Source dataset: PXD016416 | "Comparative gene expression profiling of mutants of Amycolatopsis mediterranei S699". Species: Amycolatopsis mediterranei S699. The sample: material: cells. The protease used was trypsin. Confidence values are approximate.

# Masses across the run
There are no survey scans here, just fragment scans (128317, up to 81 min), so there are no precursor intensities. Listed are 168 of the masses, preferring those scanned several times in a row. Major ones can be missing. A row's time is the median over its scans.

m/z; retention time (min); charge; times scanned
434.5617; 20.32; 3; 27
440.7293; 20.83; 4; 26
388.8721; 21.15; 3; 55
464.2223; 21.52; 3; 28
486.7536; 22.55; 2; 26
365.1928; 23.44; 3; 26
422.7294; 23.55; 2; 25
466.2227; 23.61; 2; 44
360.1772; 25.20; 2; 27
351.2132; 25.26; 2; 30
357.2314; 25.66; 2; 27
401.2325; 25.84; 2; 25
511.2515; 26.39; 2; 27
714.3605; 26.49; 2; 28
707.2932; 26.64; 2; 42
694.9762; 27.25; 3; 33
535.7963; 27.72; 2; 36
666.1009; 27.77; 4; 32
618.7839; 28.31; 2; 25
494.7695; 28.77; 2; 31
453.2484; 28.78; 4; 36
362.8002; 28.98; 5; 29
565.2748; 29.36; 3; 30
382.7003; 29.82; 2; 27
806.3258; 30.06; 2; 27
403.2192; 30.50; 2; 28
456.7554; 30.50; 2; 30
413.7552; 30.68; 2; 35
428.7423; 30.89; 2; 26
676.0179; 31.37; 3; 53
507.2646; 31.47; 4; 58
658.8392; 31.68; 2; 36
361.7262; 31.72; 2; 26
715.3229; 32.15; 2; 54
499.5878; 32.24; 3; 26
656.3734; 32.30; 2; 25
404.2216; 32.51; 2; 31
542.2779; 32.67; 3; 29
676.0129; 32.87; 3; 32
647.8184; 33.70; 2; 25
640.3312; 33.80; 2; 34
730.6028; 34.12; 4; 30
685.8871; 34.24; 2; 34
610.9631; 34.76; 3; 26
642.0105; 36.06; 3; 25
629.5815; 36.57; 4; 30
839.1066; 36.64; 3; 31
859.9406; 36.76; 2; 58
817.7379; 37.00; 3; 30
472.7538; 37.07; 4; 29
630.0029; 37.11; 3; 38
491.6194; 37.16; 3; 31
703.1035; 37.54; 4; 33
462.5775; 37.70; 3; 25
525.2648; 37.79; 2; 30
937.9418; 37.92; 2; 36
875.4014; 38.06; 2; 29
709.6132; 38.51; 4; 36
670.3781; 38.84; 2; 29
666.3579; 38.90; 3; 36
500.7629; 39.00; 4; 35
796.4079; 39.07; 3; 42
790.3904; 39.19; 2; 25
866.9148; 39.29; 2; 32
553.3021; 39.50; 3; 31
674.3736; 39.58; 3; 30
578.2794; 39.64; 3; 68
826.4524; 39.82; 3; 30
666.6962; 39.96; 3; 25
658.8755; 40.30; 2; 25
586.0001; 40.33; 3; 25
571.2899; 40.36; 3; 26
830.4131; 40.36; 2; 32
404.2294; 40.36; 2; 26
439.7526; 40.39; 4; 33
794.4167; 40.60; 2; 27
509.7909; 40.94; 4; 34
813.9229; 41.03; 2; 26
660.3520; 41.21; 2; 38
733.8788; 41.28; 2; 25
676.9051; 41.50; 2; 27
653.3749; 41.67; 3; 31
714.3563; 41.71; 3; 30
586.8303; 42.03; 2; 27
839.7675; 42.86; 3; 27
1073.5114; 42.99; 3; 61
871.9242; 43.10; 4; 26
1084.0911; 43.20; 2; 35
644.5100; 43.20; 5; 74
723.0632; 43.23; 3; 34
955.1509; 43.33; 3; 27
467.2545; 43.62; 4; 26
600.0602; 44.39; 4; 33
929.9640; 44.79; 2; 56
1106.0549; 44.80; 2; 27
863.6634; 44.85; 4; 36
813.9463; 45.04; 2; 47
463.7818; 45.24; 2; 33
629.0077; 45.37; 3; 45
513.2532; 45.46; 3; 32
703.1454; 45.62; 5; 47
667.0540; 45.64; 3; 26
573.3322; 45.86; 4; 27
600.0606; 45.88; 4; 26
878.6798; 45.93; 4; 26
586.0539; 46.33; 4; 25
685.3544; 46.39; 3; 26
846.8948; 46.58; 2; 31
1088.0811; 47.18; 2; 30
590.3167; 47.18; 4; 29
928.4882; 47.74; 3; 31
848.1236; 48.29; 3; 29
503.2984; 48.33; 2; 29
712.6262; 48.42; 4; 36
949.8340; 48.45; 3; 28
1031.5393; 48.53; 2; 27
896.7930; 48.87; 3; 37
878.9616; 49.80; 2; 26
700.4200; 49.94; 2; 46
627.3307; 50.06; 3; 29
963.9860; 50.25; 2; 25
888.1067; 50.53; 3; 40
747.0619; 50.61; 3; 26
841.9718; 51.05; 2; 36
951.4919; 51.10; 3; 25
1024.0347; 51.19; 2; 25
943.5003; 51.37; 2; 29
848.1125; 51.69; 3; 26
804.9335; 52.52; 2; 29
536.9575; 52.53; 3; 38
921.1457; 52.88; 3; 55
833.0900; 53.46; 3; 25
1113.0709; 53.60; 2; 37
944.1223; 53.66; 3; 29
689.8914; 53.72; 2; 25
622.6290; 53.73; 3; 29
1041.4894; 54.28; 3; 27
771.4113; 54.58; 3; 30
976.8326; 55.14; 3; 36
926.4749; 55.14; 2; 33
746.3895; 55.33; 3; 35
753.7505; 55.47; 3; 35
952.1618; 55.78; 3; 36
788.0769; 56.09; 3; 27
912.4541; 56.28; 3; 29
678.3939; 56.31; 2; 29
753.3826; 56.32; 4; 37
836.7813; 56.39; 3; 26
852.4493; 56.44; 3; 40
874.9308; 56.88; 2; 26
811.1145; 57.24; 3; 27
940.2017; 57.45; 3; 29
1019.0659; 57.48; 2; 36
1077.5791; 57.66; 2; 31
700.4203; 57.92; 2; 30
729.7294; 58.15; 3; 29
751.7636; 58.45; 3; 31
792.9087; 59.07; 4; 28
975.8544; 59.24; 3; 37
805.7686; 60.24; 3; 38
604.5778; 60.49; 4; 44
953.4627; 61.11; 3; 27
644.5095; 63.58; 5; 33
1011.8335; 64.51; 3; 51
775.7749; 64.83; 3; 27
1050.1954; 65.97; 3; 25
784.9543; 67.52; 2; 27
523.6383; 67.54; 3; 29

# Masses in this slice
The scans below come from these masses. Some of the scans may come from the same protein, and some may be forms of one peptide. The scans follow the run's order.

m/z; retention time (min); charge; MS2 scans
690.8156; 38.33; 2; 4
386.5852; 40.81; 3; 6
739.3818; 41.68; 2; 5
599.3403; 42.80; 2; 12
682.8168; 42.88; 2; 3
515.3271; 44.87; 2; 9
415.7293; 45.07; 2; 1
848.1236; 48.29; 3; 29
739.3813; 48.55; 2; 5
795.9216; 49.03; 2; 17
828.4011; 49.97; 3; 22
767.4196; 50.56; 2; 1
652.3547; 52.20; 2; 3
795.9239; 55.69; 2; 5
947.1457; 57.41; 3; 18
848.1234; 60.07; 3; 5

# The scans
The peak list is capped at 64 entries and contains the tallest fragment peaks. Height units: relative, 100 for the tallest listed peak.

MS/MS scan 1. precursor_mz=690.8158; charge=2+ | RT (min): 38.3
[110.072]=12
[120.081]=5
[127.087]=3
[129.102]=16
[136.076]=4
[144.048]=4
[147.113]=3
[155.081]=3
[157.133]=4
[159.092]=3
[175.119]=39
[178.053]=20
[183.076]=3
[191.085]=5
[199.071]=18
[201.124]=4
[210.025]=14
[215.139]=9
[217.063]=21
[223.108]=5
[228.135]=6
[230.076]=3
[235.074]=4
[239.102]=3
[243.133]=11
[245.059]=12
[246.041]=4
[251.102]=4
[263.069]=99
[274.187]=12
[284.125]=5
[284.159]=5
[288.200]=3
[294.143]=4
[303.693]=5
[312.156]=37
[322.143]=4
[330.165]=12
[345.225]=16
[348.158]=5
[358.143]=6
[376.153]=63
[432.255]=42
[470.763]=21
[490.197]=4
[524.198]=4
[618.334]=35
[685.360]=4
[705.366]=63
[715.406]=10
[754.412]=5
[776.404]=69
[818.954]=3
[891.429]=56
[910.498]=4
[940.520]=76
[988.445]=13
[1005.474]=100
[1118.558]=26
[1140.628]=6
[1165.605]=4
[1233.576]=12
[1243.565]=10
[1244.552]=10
Identified fragments: 159.092 = imm W | 175.119 = y1 | 199.071 = b2-CH4SO | 228.135 = internal-LN | 230.076 = internal-ND | 235.074 = a2 | 245.059 = b2-H2O | 263.069 = b2 | 274.187 = y2 | 312.156 = b3-CH4SO | 345.225 = y3 | 348.158 = a3 | 358.143 = b3-H2O | 376.153 = b3 | 432.255 = y4 | 490.197 = b4 | 618.334 = y5 | 705.366 = y6 | 776.404 = y7 | 891.429 = y8 | 988.445 = y9-NH3 | 1005.474 = y9 | 1118.558 = y10 | 1233.576 = y11
Best hit: M(ox)DLNDASWSAVR
Conf.: 99%
Lower-ranked matches: n/a

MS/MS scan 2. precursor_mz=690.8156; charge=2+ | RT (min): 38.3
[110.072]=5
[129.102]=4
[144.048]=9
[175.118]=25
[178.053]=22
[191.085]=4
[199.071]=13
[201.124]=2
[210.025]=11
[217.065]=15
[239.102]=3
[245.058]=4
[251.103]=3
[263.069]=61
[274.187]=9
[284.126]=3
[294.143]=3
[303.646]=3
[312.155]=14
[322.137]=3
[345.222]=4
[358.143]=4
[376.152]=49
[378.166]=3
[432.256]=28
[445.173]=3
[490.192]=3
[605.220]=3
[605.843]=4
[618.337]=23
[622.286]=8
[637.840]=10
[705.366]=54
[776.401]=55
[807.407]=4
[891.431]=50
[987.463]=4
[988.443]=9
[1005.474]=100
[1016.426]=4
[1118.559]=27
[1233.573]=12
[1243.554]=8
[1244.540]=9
Same precursor as scan 1 and at about the same time. Recurring here: scan 1's y4, y5, y6, y7, y8, y9, y10 and y11.
Identified fragments: 175.118 = y1 | 199.071 = b2-CH4SO | 245.058 = b2-H2O | 263.069 = b2 | 274.187 = y2 | 312.155 = b3-CH4SO | 345.222 = y3 | 358.143 = b3-H2O | 376.152 = b3 | 432.256 = y4 | 490.192 = b4 | 605.220 = b5 | 618.337 = y5 | 705.366 = y6 | 776.401 = y7 | 891.431 = y8 | 987.463 = y9-H2O | 988.443 = y9-NH3 | 1005.474 = y9 | 1118.559 = y10 | 1233.573 = y11
Best hit: M(ox)DLNDASWSAVR
Conf.: 99%
Lower-ranked matches: n/a

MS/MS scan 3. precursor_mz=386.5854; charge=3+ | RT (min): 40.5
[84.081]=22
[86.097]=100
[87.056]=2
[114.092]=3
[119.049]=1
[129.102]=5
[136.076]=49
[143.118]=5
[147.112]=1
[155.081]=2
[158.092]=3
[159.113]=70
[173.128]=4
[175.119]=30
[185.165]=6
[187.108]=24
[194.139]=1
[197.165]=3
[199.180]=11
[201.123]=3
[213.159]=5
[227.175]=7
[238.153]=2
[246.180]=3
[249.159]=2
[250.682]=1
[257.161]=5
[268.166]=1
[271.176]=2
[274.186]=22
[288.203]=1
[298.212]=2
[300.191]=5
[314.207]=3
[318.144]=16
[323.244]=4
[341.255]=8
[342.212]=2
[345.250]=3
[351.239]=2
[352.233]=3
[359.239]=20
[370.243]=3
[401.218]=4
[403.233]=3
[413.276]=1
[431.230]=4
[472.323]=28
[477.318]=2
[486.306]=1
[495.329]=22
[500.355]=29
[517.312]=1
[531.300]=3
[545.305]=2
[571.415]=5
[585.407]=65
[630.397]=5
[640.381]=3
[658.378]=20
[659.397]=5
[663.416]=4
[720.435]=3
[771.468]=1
Identified fragments: 84.081 = imm K-NH3 | 86.097 = imm L/I | 136.076 = imm Y | 155.081 = internal-PG | 158.092 = y1-NH3 | 175.119 = y1 | 185.165 = internal-VL-CO | 194.139 = y3²⁺ | 199.180 = internal-IL-CO | 213.159 = internal-VL | 227.175 = internal-IL | 250.682 = y4²⁺ | 257.161 = y2-NH3 | 268.166 = internal-LPG | 274.186 = y2 | 318.144 = internal-PGY | 323.244 = b3-H2O | 341.255 = b3 | 370.243 = y3-NH3 | 431.230 = internal-LPGY | 477.318 = b5-H2O | 495.329 = b5 | 500.355 = y4 | 640.381 = b6-H2O | 663.416 = y5 | 720.435 = y6 | 771.468 = b7
Best hit: KVLPGYILVR
Conf.: 99%
Lower-ranked matches: n/a
Apparently also in the isolation window: SVLLALR, 2+, precursor 386.26. Ions: 187.108 = b2 | 288.203 = y2 | 300.191 = b3 | 359.239 = y3 | 413.276 = b4 | 472.323 = y4 | 585.407 = y5

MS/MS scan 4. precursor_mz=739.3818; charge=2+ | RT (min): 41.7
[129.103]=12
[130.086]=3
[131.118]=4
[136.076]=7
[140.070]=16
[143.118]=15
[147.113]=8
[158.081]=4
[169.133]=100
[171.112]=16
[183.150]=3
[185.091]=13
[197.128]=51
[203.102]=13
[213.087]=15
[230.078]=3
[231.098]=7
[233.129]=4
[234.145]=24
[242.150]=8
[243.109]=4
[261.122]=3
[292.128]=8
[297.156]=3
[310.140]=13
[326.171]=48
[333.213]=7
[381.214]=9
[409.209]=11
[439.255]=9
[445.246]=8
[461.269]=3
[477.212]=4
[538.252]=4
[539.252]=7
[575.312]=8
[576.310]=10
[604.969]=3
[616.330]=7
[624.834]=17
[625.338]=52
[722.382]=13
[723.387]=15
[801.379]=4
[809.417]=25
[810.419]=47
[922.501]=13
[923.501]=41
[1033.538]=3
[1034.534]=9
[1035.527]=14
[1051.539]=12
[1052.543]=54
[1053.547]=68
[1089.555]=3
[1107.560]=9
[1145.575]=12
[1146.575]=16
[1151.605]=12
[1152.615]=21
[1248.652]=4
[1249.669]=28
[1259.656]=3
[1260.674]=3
Identified fragments: 129.103 = y1-H2O | 130.086 = y1-NH3 | 147.113 = y1 | 203.102 = a2 | 213.087 = b2-H2O | 231.098 = b2 | 234.145 = y2 | 310.140 = b3-H2O | 333.213 = y3 | 409.209 = b4-H2O | 461.269 = y4 | 538.252 = b5-H2O | 575.312 = y5 | 722.382 = y6 | 809.417 = y7 | 922.501 = y8 | 1033.538 = y9-H2O | 1051.539 = y9
Best hit: ETPVELSFNQVSK
Conf.: 99%
Lower-ranked matches: n/a

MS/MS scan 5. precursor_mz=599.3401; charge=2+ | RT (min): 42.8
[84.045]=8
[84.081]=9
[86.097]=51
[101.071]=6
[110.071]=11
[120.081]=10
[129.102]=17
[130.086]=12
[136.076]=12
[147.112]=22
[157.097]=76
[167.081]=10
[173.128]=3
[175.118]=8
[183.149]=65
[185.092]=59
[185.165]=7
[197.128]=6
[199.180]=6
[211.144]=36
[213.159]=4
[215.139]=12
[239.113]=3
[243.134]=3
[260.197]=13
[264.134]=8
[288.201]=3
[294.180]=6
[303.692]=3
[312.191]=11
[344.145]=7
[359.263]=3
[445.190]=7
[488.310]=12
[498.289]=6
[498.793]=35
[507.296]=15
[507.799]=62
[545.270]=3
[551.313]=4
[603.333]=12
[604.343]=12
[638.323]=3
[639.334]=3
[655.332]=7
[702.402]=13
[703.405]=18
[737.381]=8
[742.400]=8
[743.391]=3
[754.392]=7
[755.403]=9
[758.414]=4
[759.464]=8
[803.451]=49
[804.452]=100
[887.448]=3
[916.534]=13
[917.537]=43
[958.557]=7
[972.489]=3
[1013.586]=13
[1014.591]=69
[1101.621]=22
Identified fragments: 84.045 = imm E-H2O | 84.081 = imm K-NH3 | 86.097 = imm L/I | 129.102 = y1-H2O | 130.086 = y1-NH3 | 147.112 = y1 | 157.097 = a2 | 167.081 = b2-H2O | 185.092 = b2 | 260.197 = y2 | 264.134 = b3-H2O | 294.180 = internal-PLT-H2O | 312.191 = internal-PLT | 344.145 = internal-VDE | 359.263 = y3 | 445.190 = internal-TVDE | 488.310 = y4 | 498.289 = y9-H2O²⁺ | 507.296 = y9²⁺ | 603.333 = y5 | 655.332 = internal-PLTVDE | 702.402 = y6 | 803.451 = y7 | 916.534 = y8 | 1013.586 = y9
Best hit: PSPLTVDEVLK
Conf.: 99%
Lower-ranked matches: n/a

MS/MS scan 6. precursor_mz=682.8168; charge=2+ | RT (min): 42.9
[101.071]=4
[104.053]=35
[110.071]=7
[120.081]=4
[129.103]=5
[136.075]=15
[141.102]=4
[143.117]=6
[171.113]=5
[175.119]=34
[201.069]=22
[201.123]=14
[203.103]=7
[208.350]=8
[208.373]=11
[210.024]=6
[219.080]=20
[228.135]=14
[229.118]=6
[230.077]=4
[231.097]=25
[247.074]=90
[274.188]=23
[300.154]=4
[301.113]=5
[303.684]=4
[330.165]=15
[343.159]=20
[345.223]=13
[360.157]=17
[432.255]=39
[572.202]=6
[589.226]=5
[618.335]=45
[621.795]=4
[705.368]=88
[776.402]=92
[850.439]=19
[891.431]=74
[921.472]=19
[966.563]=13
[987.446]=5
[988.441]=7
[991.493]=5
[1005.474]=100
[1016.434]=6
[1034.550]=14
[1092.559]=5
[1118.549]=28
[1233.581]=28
Against scan 2, this peptide measures about 16.00 Da lighter. The peaks in common include scan 2's y4, y5, y6, y7, y8, y9, y10 and y11. Moved by the same mass: scan 2's b2 to 247.074, b3 to 360.157, b5 to 589.226.
Identified fragments: 104.053 = imm M | 143.117 = internal-AV-CO | 171.113 = internal-AV | 175.119 = y1 | 201.123 = internal-DL-CO | 219.080 = a2 | 228.135 = internal-LN | 229.118 = internal-DL | 230.077 = internal-ND | 247.074 = b2 | 274.188 = y2 | 301.113 = internal-NDA | 343.159 = internal-DLN | 345.223 = y3 | 360.157 = b3 | 432.255 = y4 | 572.202 = b5-NH3 | 589.226 = b5 | 618.335 = y5 | 705.368 = y6 | 776.402 = y7 | 891.431 = y8 | 988.441 = y9-NH3 | 1005.474 = y9 | 1118.549 = y10 | 1233.581 = y11
Best hit: MDLNDASWSAVR
Conf.: 99%
Lower-ranked matches: n/a

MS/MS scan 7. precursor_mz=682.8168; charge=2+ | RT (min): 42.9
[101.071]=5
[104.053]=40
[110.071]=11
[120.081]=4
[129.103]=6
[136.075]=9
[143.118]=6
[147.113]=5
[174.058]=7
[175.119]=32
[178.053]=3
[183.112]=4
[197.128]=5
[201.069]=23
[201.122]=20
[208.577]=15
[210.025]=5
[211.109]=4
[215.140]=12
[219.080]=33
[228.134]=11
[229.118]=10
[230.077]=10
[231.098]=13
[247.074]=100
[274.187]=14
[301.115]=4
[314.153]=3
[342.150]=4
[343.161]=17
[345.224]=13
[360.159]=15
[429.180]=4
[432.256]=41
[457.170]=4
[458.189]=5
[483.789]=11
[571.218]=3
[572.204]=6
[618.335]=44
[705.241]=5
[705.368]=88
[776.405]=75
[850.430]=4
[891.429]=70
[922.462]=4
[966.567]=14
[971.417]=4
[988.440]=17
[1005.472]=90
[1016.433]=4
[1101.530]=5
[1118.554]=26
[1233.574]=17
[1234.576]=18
Same precursor as scan 6 and at about the same time. Recurring here: scan 6's y4, y5, y6, y7, y8, y9, y10 and y11.
Identified fragments: 104.053 = imm M | 175.119 = y1 | 201.122 = internal-DL-CO | 219.080 = a2 | 228.134 = internal-LN | 229.118 = internal-DL | 230.077 = internal-ND | 247.074 = b2 | 274.187 = y2 | 301.115 = internal-NDA | 342.150 = b3-H2O | 343.161 = internal-DLN | 345.224 = y3 | 360.159 = b3 | 432.256 = y4 | 457.170 = b4-NH3 | 458.189 = internal-DLND | 571.218 = b5-H2O | 572.204 = b5-NH3 | 618.335 = y5 | 705.368 = y6 | 776.405 = y7 | 891.429 = y8 | 988.440 = y9-NH3 | 1005.472 = y9 | 1101.530 = y10-NH3 | 1118.554 = y10 | 1233.574 = y11 | 1234.576 = y11 iso1
Best hit: MDLNDASWSAVR
Conf.: 99%
Lower-ranked matches: n/a

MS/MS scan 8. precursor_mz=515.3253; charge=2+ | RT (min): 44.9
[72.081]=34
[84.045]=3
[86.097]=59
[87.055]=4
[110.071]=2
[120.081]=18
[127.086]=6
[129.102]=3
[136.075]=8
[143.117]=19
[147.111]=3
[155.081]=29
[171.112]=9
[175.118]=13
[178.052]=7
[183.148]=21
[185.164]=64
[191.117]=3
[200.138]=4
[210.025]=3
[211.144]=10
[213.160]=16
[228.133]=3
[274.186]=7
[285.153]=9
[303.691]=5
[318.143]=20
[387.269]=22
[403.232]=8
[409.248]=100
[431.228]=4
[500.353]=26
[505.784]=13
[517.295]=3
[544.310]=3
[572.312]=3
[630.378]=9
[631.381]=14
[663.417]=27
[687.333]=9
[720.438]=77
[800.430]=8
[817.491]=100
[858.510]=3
Compared with scan 3, the neutral mass is about 128.10 Da lighter. Shared peaks include scan 3's y1, y2, y4, y5 and y6. Shifted by that mass: scan 3's b3 to 213.160 (b2 here).
Identified fragments: 72.081 = imm V | 86.097 = imm L/I | 127.086 = internal-PG-CO | 136.075 = imm Y | 155.081 = internal-PG | 175.118 = y1 | 183.148 = internal-LP-CO | 185.164 = a2 | 211.144 = internal-LP | 213.160 = b2 | 274.186 = y2 | 318.143 = internal-PGY | 387.269 = y3 | 409.248 = y7²⁺ | 431.228 = internal-LPGY | 500.353 = y4 | 544.310 = internal-PGYIL | 663.417 = y5 | 720.438 = y6 | 817.491 = y7
Best hit: VLPGYILVR
Conf.: 99%
Lower-ranked matches: n/a

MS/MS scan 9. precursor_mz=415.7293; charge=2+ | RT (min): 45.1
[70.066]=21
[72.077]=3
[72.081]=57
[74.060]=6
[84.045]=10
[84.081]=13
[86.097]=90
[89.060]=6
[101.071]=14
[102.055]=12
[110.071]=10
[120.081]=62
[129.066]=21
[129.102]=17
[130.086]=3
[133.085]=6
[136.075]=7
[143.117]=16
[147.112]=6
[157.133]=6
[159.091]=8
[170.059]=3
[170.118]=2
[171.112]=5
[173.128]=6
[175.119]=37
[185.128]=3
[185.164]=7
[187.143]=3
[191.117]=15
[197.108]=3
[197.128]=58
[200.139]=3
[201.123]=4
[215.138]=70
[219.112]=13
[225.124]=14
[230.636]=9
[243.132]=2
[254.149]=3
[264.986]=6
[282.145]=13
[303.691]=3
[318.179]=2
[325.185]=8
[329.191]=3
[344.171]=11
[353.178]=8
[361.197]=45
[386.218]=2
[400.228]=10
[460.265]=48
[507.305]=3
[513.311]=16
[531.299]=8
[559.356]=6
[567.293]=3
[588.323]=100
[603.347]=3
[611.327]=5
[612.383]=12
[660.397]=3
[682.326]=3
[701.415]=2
Identified fragments: 72.081 = imm V | 84.045 = imm E-H2O | 86.097 = imm L/I | 101.071 = internal-GA-CO | 102.055 = a1 | 129.066 = internal-GA | 143.117 = internal-IG-CO | 159.091 = imm W | 171.112 = internal-IG | 175.119 = y1 | 215.138 = a2 | 225.124 = b2-H2O | 243.132 = b2 | 282.145 = b3-H2O | 344.171 = y2-NH3 | 353.178 = b4-H2O | 361.197 = y2 | 460.265 = y3 | 531.299 = y4 | 588.323 = y5
Best hit: EIGAVWR
Conf.: 99%
Lower-ranked matches: n/a

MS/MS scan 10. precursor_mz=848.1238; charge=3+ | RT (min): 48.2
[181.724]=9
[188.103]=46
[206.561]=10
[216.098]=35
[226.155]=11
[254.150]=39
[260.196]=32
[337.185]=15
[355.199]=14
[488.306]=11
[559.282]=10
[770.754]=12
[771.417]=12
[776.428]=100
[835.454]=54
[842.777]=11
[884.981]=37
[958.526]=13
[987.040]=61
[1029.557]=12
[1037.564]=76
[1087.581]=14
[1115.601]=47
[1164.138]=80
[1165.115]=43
Identified fragments: 188.103 = a2 | 216.098 = b2 | 254.150 = internal-PGV | 260.196 = y2 | 355.199 = internal-TPGV | 488.306 = y4 | 559.282 = internal-PGVTGF | 771.417 = y14²⁺ | 835.454 = y16²⁺ | 884.981 = y17²⁺ | 958.526 = y18²⁺ | 987.040 = y19²⁺ | 1037.564 = y20²⁺ | 1115.601 = y22²⁺ | 1164.138 = y23²⁺
Best hit: NTPGVTGFVGATSRPSPLTVDEVLK
Conf.: 90%
Lower-ranked matches: n/a

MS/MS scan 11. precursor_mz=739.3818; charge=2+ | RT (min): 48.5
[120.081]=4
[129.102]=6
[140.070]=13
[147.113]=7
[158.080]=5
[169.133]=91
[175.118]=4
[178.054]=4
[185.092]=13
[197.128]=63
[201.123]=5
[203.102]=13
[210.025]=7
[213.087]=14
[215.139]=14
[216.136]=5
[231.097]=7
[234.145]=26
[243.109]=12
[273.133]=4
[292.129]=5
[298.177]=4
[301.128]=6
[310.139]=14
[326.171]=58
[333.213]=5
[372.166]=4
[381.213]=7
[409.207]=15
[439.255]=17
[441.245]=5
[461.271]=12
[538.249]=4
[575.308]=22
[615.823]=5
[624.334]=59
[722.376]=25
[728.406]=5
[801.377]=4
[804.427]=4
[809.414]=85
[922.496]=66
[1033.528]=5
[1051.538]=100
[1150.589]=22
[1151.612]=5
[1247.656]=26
The same precursor as scan 4, but 7 min later. The peaks in common include scan 4's y2, y3, y4, y5, y6, y7, y8 and y9.
Identified fragments: 120.081 = imm F | 129.102 = y1-H2O | 147.113 = y1 | 169.133 = internal-PV-CO | 197.128 = internal-PV | 201.123 = internal-LS | 203.102 = a2 | 213.087 = b2-H2O | 216.136 = y2-H2O | 231.097 = b2 | 234.145 = y2 | 243.109 = internal-NQ | 298.177 = internal-TPV | 310.139 = b3-H2O | 326.171 = internal-PVE | 333.213 = y3 | 409.207 = b4-H2O | 439.255 = internal-PVEL | 461.271 = y4 | 538.249 = b5-H2O | 575.308 = y5 | 615.823 = y11-NH3²⁺ | 624.334 = y11²⁺ | 722.376 = y6 | 809.414 = y7 | 922.496 = y8 | 1033.528 = y9-H2O | 1051.538 = y9 | 1247.656 = y11
Best hit: ETPVELSFNQVSK
Conf.: 99%
Lower-ranked matches: n/a

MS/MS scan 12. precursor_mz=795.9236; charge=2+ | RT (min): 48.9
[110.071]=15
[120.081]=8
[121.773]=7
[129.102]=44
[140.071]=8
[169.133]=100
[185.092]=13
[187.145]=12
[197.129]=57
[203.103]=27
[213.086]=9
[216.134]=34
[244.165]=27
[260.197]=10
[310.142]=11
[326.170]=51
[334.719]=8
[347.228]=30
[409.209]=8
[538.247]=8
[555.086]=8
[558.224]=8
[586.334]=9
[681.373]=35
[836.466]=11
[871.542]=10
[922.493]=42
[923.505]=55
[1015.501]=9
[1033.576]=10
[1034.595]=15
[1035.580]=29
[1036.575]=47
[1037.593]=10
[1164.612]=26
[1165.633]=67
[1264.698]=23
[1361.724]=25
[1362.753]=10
Compared with scan 4, this peptide measures about 113.08 Da heavier. Moved by the same mass: that scan's y1 to 260.197 (y2 here), y2 to 347.228 (y3 here), y7 to 922.493 (y8 here), y8 to 1035.580 (y9 here), y9 to 1164.612 (y10 here).
Identified fragments: 120.081 = imm F | 203.103 = a2 | 213.086 = b2-H2O | 260.197 = y2 | 310.142 = b3-H2O | 326.170 = internal-PVE | 347.228 = y3 | 409.209 = b4-H2O | 538.247 = b5-H2O | 922.493 = y8 | 1035.580 = y9 | 1164.612 = y10
Best hit: ETPVELSFNQVSKI
Conf.: 90%
Lower-ranked matches: n/a

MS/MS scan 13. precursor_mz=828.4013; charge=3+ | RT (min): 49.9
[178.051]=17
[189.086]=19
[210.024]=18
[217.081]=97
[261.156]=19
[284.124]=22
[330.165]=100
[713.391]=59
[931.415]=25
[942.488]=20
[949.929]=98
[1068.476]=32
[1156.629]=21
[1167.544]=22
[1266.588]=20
Identified fragments: 189.086 = a2 | 217.081 = b2 | 261.156 = y2 | 284.124 = internal-PGE | 330.165 = b3 | 931.415 = y8 | 949.929 = y16²⁺ | 1068.476 = y9 | 1167.544 = y10
Best hit: SELLAAPGEWYVVHSYAGYENK
Conf.: 90%
Lower-ranked matches: n/a

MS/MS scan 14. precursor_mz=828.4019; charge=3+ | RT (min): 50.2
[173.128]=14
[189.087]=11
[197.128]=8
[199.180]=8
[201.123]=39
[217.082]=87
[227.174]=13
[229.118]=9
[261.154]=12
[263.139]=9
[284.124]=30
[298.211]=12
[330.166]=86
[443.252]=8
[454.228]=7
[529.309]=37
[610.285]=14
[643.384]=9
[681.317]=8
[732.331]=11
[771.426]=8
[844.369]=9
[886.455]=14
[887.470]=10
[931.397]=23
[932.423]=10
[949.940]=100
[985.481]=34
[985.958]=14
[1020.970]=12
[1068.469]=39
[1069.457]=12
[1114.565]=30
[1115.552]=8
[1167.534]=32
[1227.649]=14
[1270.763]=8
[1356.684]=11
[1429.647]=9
The same precursor as scan 13 and at about the same time. Shared peaks include that scan's b2, b3, y2, y8, y9, y10 and y16²⁺.
Identified fragments: 189.087 = a2 | 199.180 = internal-LL-CO | 217.082 = b2 | 227.174 = internal-LL | 261.154 = y2 | 263.139 = internal-YV | 284.124 = internal-PGE | 298.211 = internal-LLA | 330.166 = b3 | 443.252 = b4 | 610.285 = y5 | 681.317 = y6 | 732.331 = internal-PGEWYV | 844.369 = y7 | 931.397 = y8 | 949.940 = y16²⁺ | 1020.970 = y18²⁺ | 1068.469 = y9 | 1167.534 = y10 | 1429.647 = y12
Best hit: SELLAAPGEWYVVHSYAGYENK
Conf.: 99%
Lower-ranked matches: n/a
Apparently also in the isolation window: TVVELEVDEIGPSLR, 2+, precursor 828.45. Ions: 201.123 = b2 | 529.309 = y5 | 771.426 = y7 | 886.455 = y8 | 1114.565 = y10 | 1227.649 = y11 | 1356.684 = y12

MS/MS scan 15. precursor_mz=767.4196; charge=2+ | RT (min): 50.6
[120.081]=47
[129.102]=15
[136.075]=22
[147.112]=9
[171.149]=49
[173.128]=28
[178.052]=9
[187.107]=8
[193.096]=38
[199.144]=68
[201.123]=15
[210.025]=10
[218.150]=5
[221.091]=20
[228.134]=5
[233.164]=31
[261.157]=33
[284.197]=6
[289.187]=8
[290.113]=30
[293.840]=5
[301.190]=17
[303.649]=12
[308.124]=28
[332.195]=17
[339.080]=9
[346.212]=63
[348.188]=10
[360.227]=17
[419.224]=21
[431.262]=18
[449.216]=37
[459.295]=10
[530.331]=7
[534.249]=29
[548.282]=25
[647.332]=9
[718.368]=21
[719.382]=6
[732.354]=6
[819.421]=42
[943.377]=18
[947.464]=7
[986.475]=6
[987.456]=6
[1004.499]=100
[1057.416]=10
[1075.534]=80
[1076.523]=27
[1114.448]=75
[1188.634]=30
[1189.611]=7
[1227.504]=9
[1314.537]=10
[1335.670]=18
Identified fragments: 120.081 = imm F | 129.102 = y1-H2O | 147.112 = y1 | 171.149 = a2 | 199.144 = b2 | 261.157 = y2 | 332.195 = internal-FLA | 346.212 = b3 | 348.188 = y3 | 360.227 = internal-VFL | 419.224 = y4 | 431.262 = internal-VFLA | 459.295 = b4 | 530.331 = b5 | 534.249 = y5 | 647.332 = y6 | 718.368 = y7 | 819.421 = y8 | 947.464 = y9 | 986.475 = y10-H2O | 1004.499 = y10 | 1075.534 = y11 | 1188.634 = y12 | 1335.670 = y13
Best hit: VVFLAGQTALDASNK
Conf.: 99%
Lower-ranked matches: n/a

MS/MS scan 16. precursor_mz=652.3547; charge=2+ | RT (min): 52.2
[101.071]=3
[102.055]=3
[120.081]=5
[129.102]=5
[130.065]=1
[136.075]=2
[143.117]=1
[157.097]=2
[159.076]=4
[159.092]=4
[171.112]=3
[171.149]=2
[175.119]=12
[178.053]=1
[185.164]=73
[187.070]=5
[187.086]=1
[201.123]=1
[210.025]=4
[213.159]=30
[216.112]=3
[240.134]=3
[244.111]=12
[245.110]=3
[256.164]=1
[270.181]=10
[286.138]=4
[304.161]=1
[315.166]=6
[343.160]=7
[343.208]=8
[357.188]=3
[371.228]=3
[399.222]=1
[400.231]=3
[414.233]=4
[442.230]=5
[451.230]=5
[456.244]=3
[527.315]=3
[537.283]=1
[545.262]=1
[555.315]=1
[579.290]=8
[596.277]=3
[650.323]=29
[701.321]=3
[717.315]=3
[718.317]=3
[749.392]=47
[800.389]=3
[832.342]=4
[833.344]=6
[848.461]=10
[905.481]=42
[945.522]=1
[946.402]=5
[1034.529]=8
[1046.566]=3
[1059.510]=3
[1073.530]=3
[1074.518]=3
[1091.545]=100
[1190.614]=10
Identified fragments: 101.071 = imm Q | 102.055 = imm E | 120.081 = imm F | 129.102 = internal-VG-CO | 143.117 = internal-VA-CO | 157.097 = internal-VG | 159.076 = internal-GE-CO | 171.112 = internal-VA | 175.119 = y1 | 185.164 = a2 | 187.070 = internal-GE | 213.159 = b2 | 256.164 = internal-GVV | 270.181 = b3 | 286.138 = internal-VGE | 304.161 = y2 | 343.160 = internal-VGEG | 371.228 = a4 | 399.222 = b4 | 451.230 = y3 | 456.244 = b5 | 527.315 = a6 | 555.315 = b6 | 579.290 = y4 | 650.323 = y5 | 749.392 = y6 | 848.461 = y7 | 905.481 = y8 | 1034.529 = y9 | 1073.530 = y10-H2O | 1074.518 = y10-NH3 | 1091.545 = y10 | 1190.614 = y11
Best hit: IVGEGVVAQFER
Conf.: 99%
Lower-ranked matches: n/a

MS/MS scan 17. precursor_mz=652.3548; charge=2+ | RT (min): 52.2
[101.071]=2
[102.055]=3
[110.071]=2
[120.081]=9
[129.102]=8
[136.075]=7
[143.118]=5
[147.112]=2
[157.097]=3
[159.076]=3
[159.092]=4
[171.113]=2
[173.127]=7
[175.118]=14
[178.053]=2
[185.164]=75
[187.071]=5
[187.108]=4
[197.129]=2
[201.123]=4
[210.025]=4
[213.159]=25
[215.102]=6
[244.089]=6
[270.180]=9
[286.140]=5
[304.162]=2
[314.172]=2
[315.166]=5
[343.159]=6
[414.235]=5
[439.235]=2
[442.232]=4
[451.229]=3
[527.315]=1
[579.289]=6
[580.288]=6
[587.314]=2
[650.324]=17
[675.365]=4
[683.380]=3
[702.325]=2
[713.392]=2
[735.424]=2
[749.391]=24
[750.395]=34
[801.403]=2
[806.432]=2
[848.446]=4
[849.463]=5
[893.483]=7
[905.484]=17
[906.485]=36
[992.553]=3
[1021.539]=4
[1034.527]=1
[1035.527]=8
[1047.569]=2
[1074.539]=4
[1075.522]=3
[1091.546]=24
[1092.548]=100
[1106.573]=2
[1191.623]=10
The same precursor as scan 16 and at about the same time. Shared peaks include scan 16's y2, y3, y4, y5, y6, y8, y9 and y10.
Identified fragments: 101.071 = imm Q | 102.055 = imm E | 120.081 = imm F | 129.102 = internal-VG-CO | 143.118 = internal-VA-CO | 157.097 = internal-VG | 159.076 = internal-GE-CO | 171.113 = internal-VA | 175.118 = y1 | 185.164 = a2 | 187.071 = internal-GE | 213.159 = b2 | 270.180 = b3 | 286.140 = internal-VGE | 304.162 = y2 | 343.159 = internal-VGEG | 451.229 = y3 | 579.289 = y4 | 650.324 = y5 | 749.391 = y6 | 905.484 = y8 | 1034.527 = y9 | 1091.546 = y10
Best hit: IVGEGVVAQFER
Conf.: 99%
Lower-ranked matches: n/a

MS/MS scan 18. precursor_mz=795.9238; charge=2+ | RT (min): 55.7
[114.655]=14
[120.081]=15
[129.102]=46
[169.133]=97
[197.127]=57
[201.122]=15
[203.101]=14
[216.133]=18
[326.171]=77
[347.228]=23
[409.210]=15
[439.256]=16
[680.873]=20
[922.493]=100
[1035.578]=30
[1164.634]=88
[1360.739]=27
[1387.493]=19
The same precursor as scan 12, but 7 min later. Recurring here: scan 12's y3, y8 and y9.
Identified fragments: 120.081 = imm F | 169.133 = internal-PV-CO | 197.127 = internal-PV | 201.122 = internal-LS | 203.101 = a2 | 216.133 = internal-SK | 326.171 = internal-PVE | 347.228 = y3 | 409.210 = b4-H2O | 439.256 = internal-PVEL | 680.873 = y12²⁺ | 922.493 = y8 | 1035.578 = y9 | 1360.739 = y12
Best hit: ETPVELSFNQVSKI
Conf.: 90%
Lower-ranked matches: n/a

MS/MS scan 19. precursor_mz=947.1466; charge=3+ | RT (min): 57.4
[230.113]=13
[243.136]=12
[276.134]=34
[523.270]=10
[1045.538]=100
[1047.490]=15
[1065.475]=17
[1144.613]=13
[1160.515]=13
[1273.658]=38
Identified fragments: 230.113 = b2 | 243.136 = internal-IE | 276.134 = internal-FQ | 523.270 = y9²⁺ | 1045.538 = y9 | 1065.475 = b9 | 1144.613 = y10 | 1273.658 = y11
Best hit: TQTLDVEDYIFQIEVPTEEVTEIK
Conf.: 60%
Lower-ranked matches: n/a

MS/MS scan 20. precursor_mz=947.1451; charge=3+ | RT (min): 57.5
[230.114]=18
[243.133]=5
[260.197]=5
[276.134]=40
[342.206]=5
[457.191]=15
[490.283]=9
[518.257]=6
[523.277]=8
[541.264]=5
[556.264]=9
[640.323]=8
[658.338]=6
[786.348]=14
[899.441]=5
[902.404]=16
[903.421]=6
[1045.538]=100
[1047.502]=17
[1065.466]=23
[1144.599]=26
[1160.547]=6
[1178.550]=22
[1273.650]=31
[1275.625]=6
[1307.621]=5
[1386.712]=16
Identified fragments: 230.114 = b2 | 243.133 = internal-IE | 260.197 = y2 | 276.134 = internal-FQ | 457.191 = internal-PTEE | 490.283 = y4 | 518.257 = internal-FQIE | 523.277 = y9²⁺ | 541.264 = b5-H2O | 640.323 = b6-H2O | 658.338 = b6 | 902.404 = b8 | 1045.538 = y9 | 1065.466 = b9 | 1144.599 = y10 | 1160.547 = b10-H2O | 1178.550 = b10 | 1273.650 = y11 | 1307.621 = b11-H2O | 1386.712 = y12
Best hit: TQTLDVEDYIFQIEVPTEEVTEIK
Conf.: 90%
Lower-ranked matches: n/a

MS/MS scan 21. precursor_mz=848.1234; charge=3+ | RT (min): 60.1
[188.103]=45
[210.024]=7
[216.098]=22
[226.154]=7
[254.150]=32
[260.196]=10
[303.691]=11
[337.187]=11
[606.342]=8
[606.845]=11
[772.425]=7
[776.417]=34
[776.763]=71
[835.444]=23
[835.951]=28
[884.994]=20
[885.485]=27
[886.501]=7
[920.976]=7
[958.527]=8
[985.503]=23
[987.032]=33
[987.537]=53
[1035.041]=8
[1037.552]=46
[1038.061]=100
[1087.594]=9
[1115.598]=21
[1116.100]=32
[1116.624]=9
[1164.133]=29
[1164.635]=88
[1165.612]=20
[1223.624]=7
Same precursor as scan 10, but 12 min later. The peaks in common include that scan's y2, y16²⁺, y17²⁺, y18²⁺, y19²⁺, y20²⁺, y22²⁺ and y23²⁺.
Identified fragments: 188.103 = a2 | 216.098 = b2 | 254.150 = internal-PGV | 260.196 = y2 | 776.417 = y23³⁺ | 835.444 = y16²⁺ | 835.951 = y16²⁺ iso1 | 884.994 = y17²⁺ | 920.976 = b19²⁺ | 958.527 = y18²⁺ | 987.032 = y19²⁺ | 987.537 = y19²⁺ iso1 | 1037.552 = y20²⁺ | 1038.061 = y20²⁺ iso1 | 1115.598 = y22²⁺ | 1116.100 = y22²⁺ iso1 | 1164.133 = y23²⁺
Best hit: NTPGVTGFVGATSRPSPLTVDEVLK
Conf.: 90%
Lower-ranked matches: n/a

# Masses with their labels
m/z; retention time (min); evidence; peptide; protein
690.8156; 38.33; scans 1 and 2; M(ox)DLNDASWSAVR; nusG
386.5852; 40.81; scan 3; KVLPGYILVR; nusG
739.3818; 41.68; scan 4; ETPVELSFNQVSK; nusG
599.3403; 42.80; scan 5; PSPLTVDEVLK; nusG
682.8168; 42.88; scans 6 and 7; MDLNDASWSAVR; nusG
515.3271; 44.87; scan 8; VLPGYILVR; nusG
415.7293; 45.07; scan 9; EIGAVWR; Endoribonuclease L-PSP (A0A9R0P655)
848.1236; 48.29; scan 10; NTPGVTGFVGATSRPSPLTVDEVLK; nusG
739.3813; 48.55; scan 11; ETPVELSFNQVSK; nusG
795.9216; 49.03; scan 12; ETPVELSFNQVSKI; nusG
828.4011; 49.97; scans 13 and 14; SELLAAPGEWYVVHSYAGYENK; nusG
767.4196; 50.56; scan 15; VVFLAGQTALDASNK; Endoribonuclease L-PSP (A0A9R0P655)
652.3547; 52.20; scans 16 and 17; IVGEGVVAQFER; Endoribonuclease L-PSP (A0A9R0P655)
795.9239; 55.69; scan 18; ETPVELSFNQVSKI; nusG
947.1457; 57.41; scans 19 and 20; TQTLDVEDYIFQIEVPTEEVTEIK; nusG
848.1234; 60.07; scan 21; NTPGVTGFVGATSRPSPLTVDEVLK; nusG

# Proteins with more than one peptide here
- Scans 1, 2, 3, 4, 5, 6, 7, 8, 10, 11, 12, 13, 14, 18, 20 and 21: 9 peptides of Transcription termination/antitermination protein NusG (nusG, A0A9R0NR66). These scans cover residues 91-112, 121-144, 154-200 and 275-288 of its 288 residues. Scan 19 may belong here too.
- Scans 9, 15, 16 and 17: 3 peptides of Endoribonuclease L-PSP (RAM_42955, A0A9R0P655). These scans cover residues 25-51 and 89-95 of its 131 residues.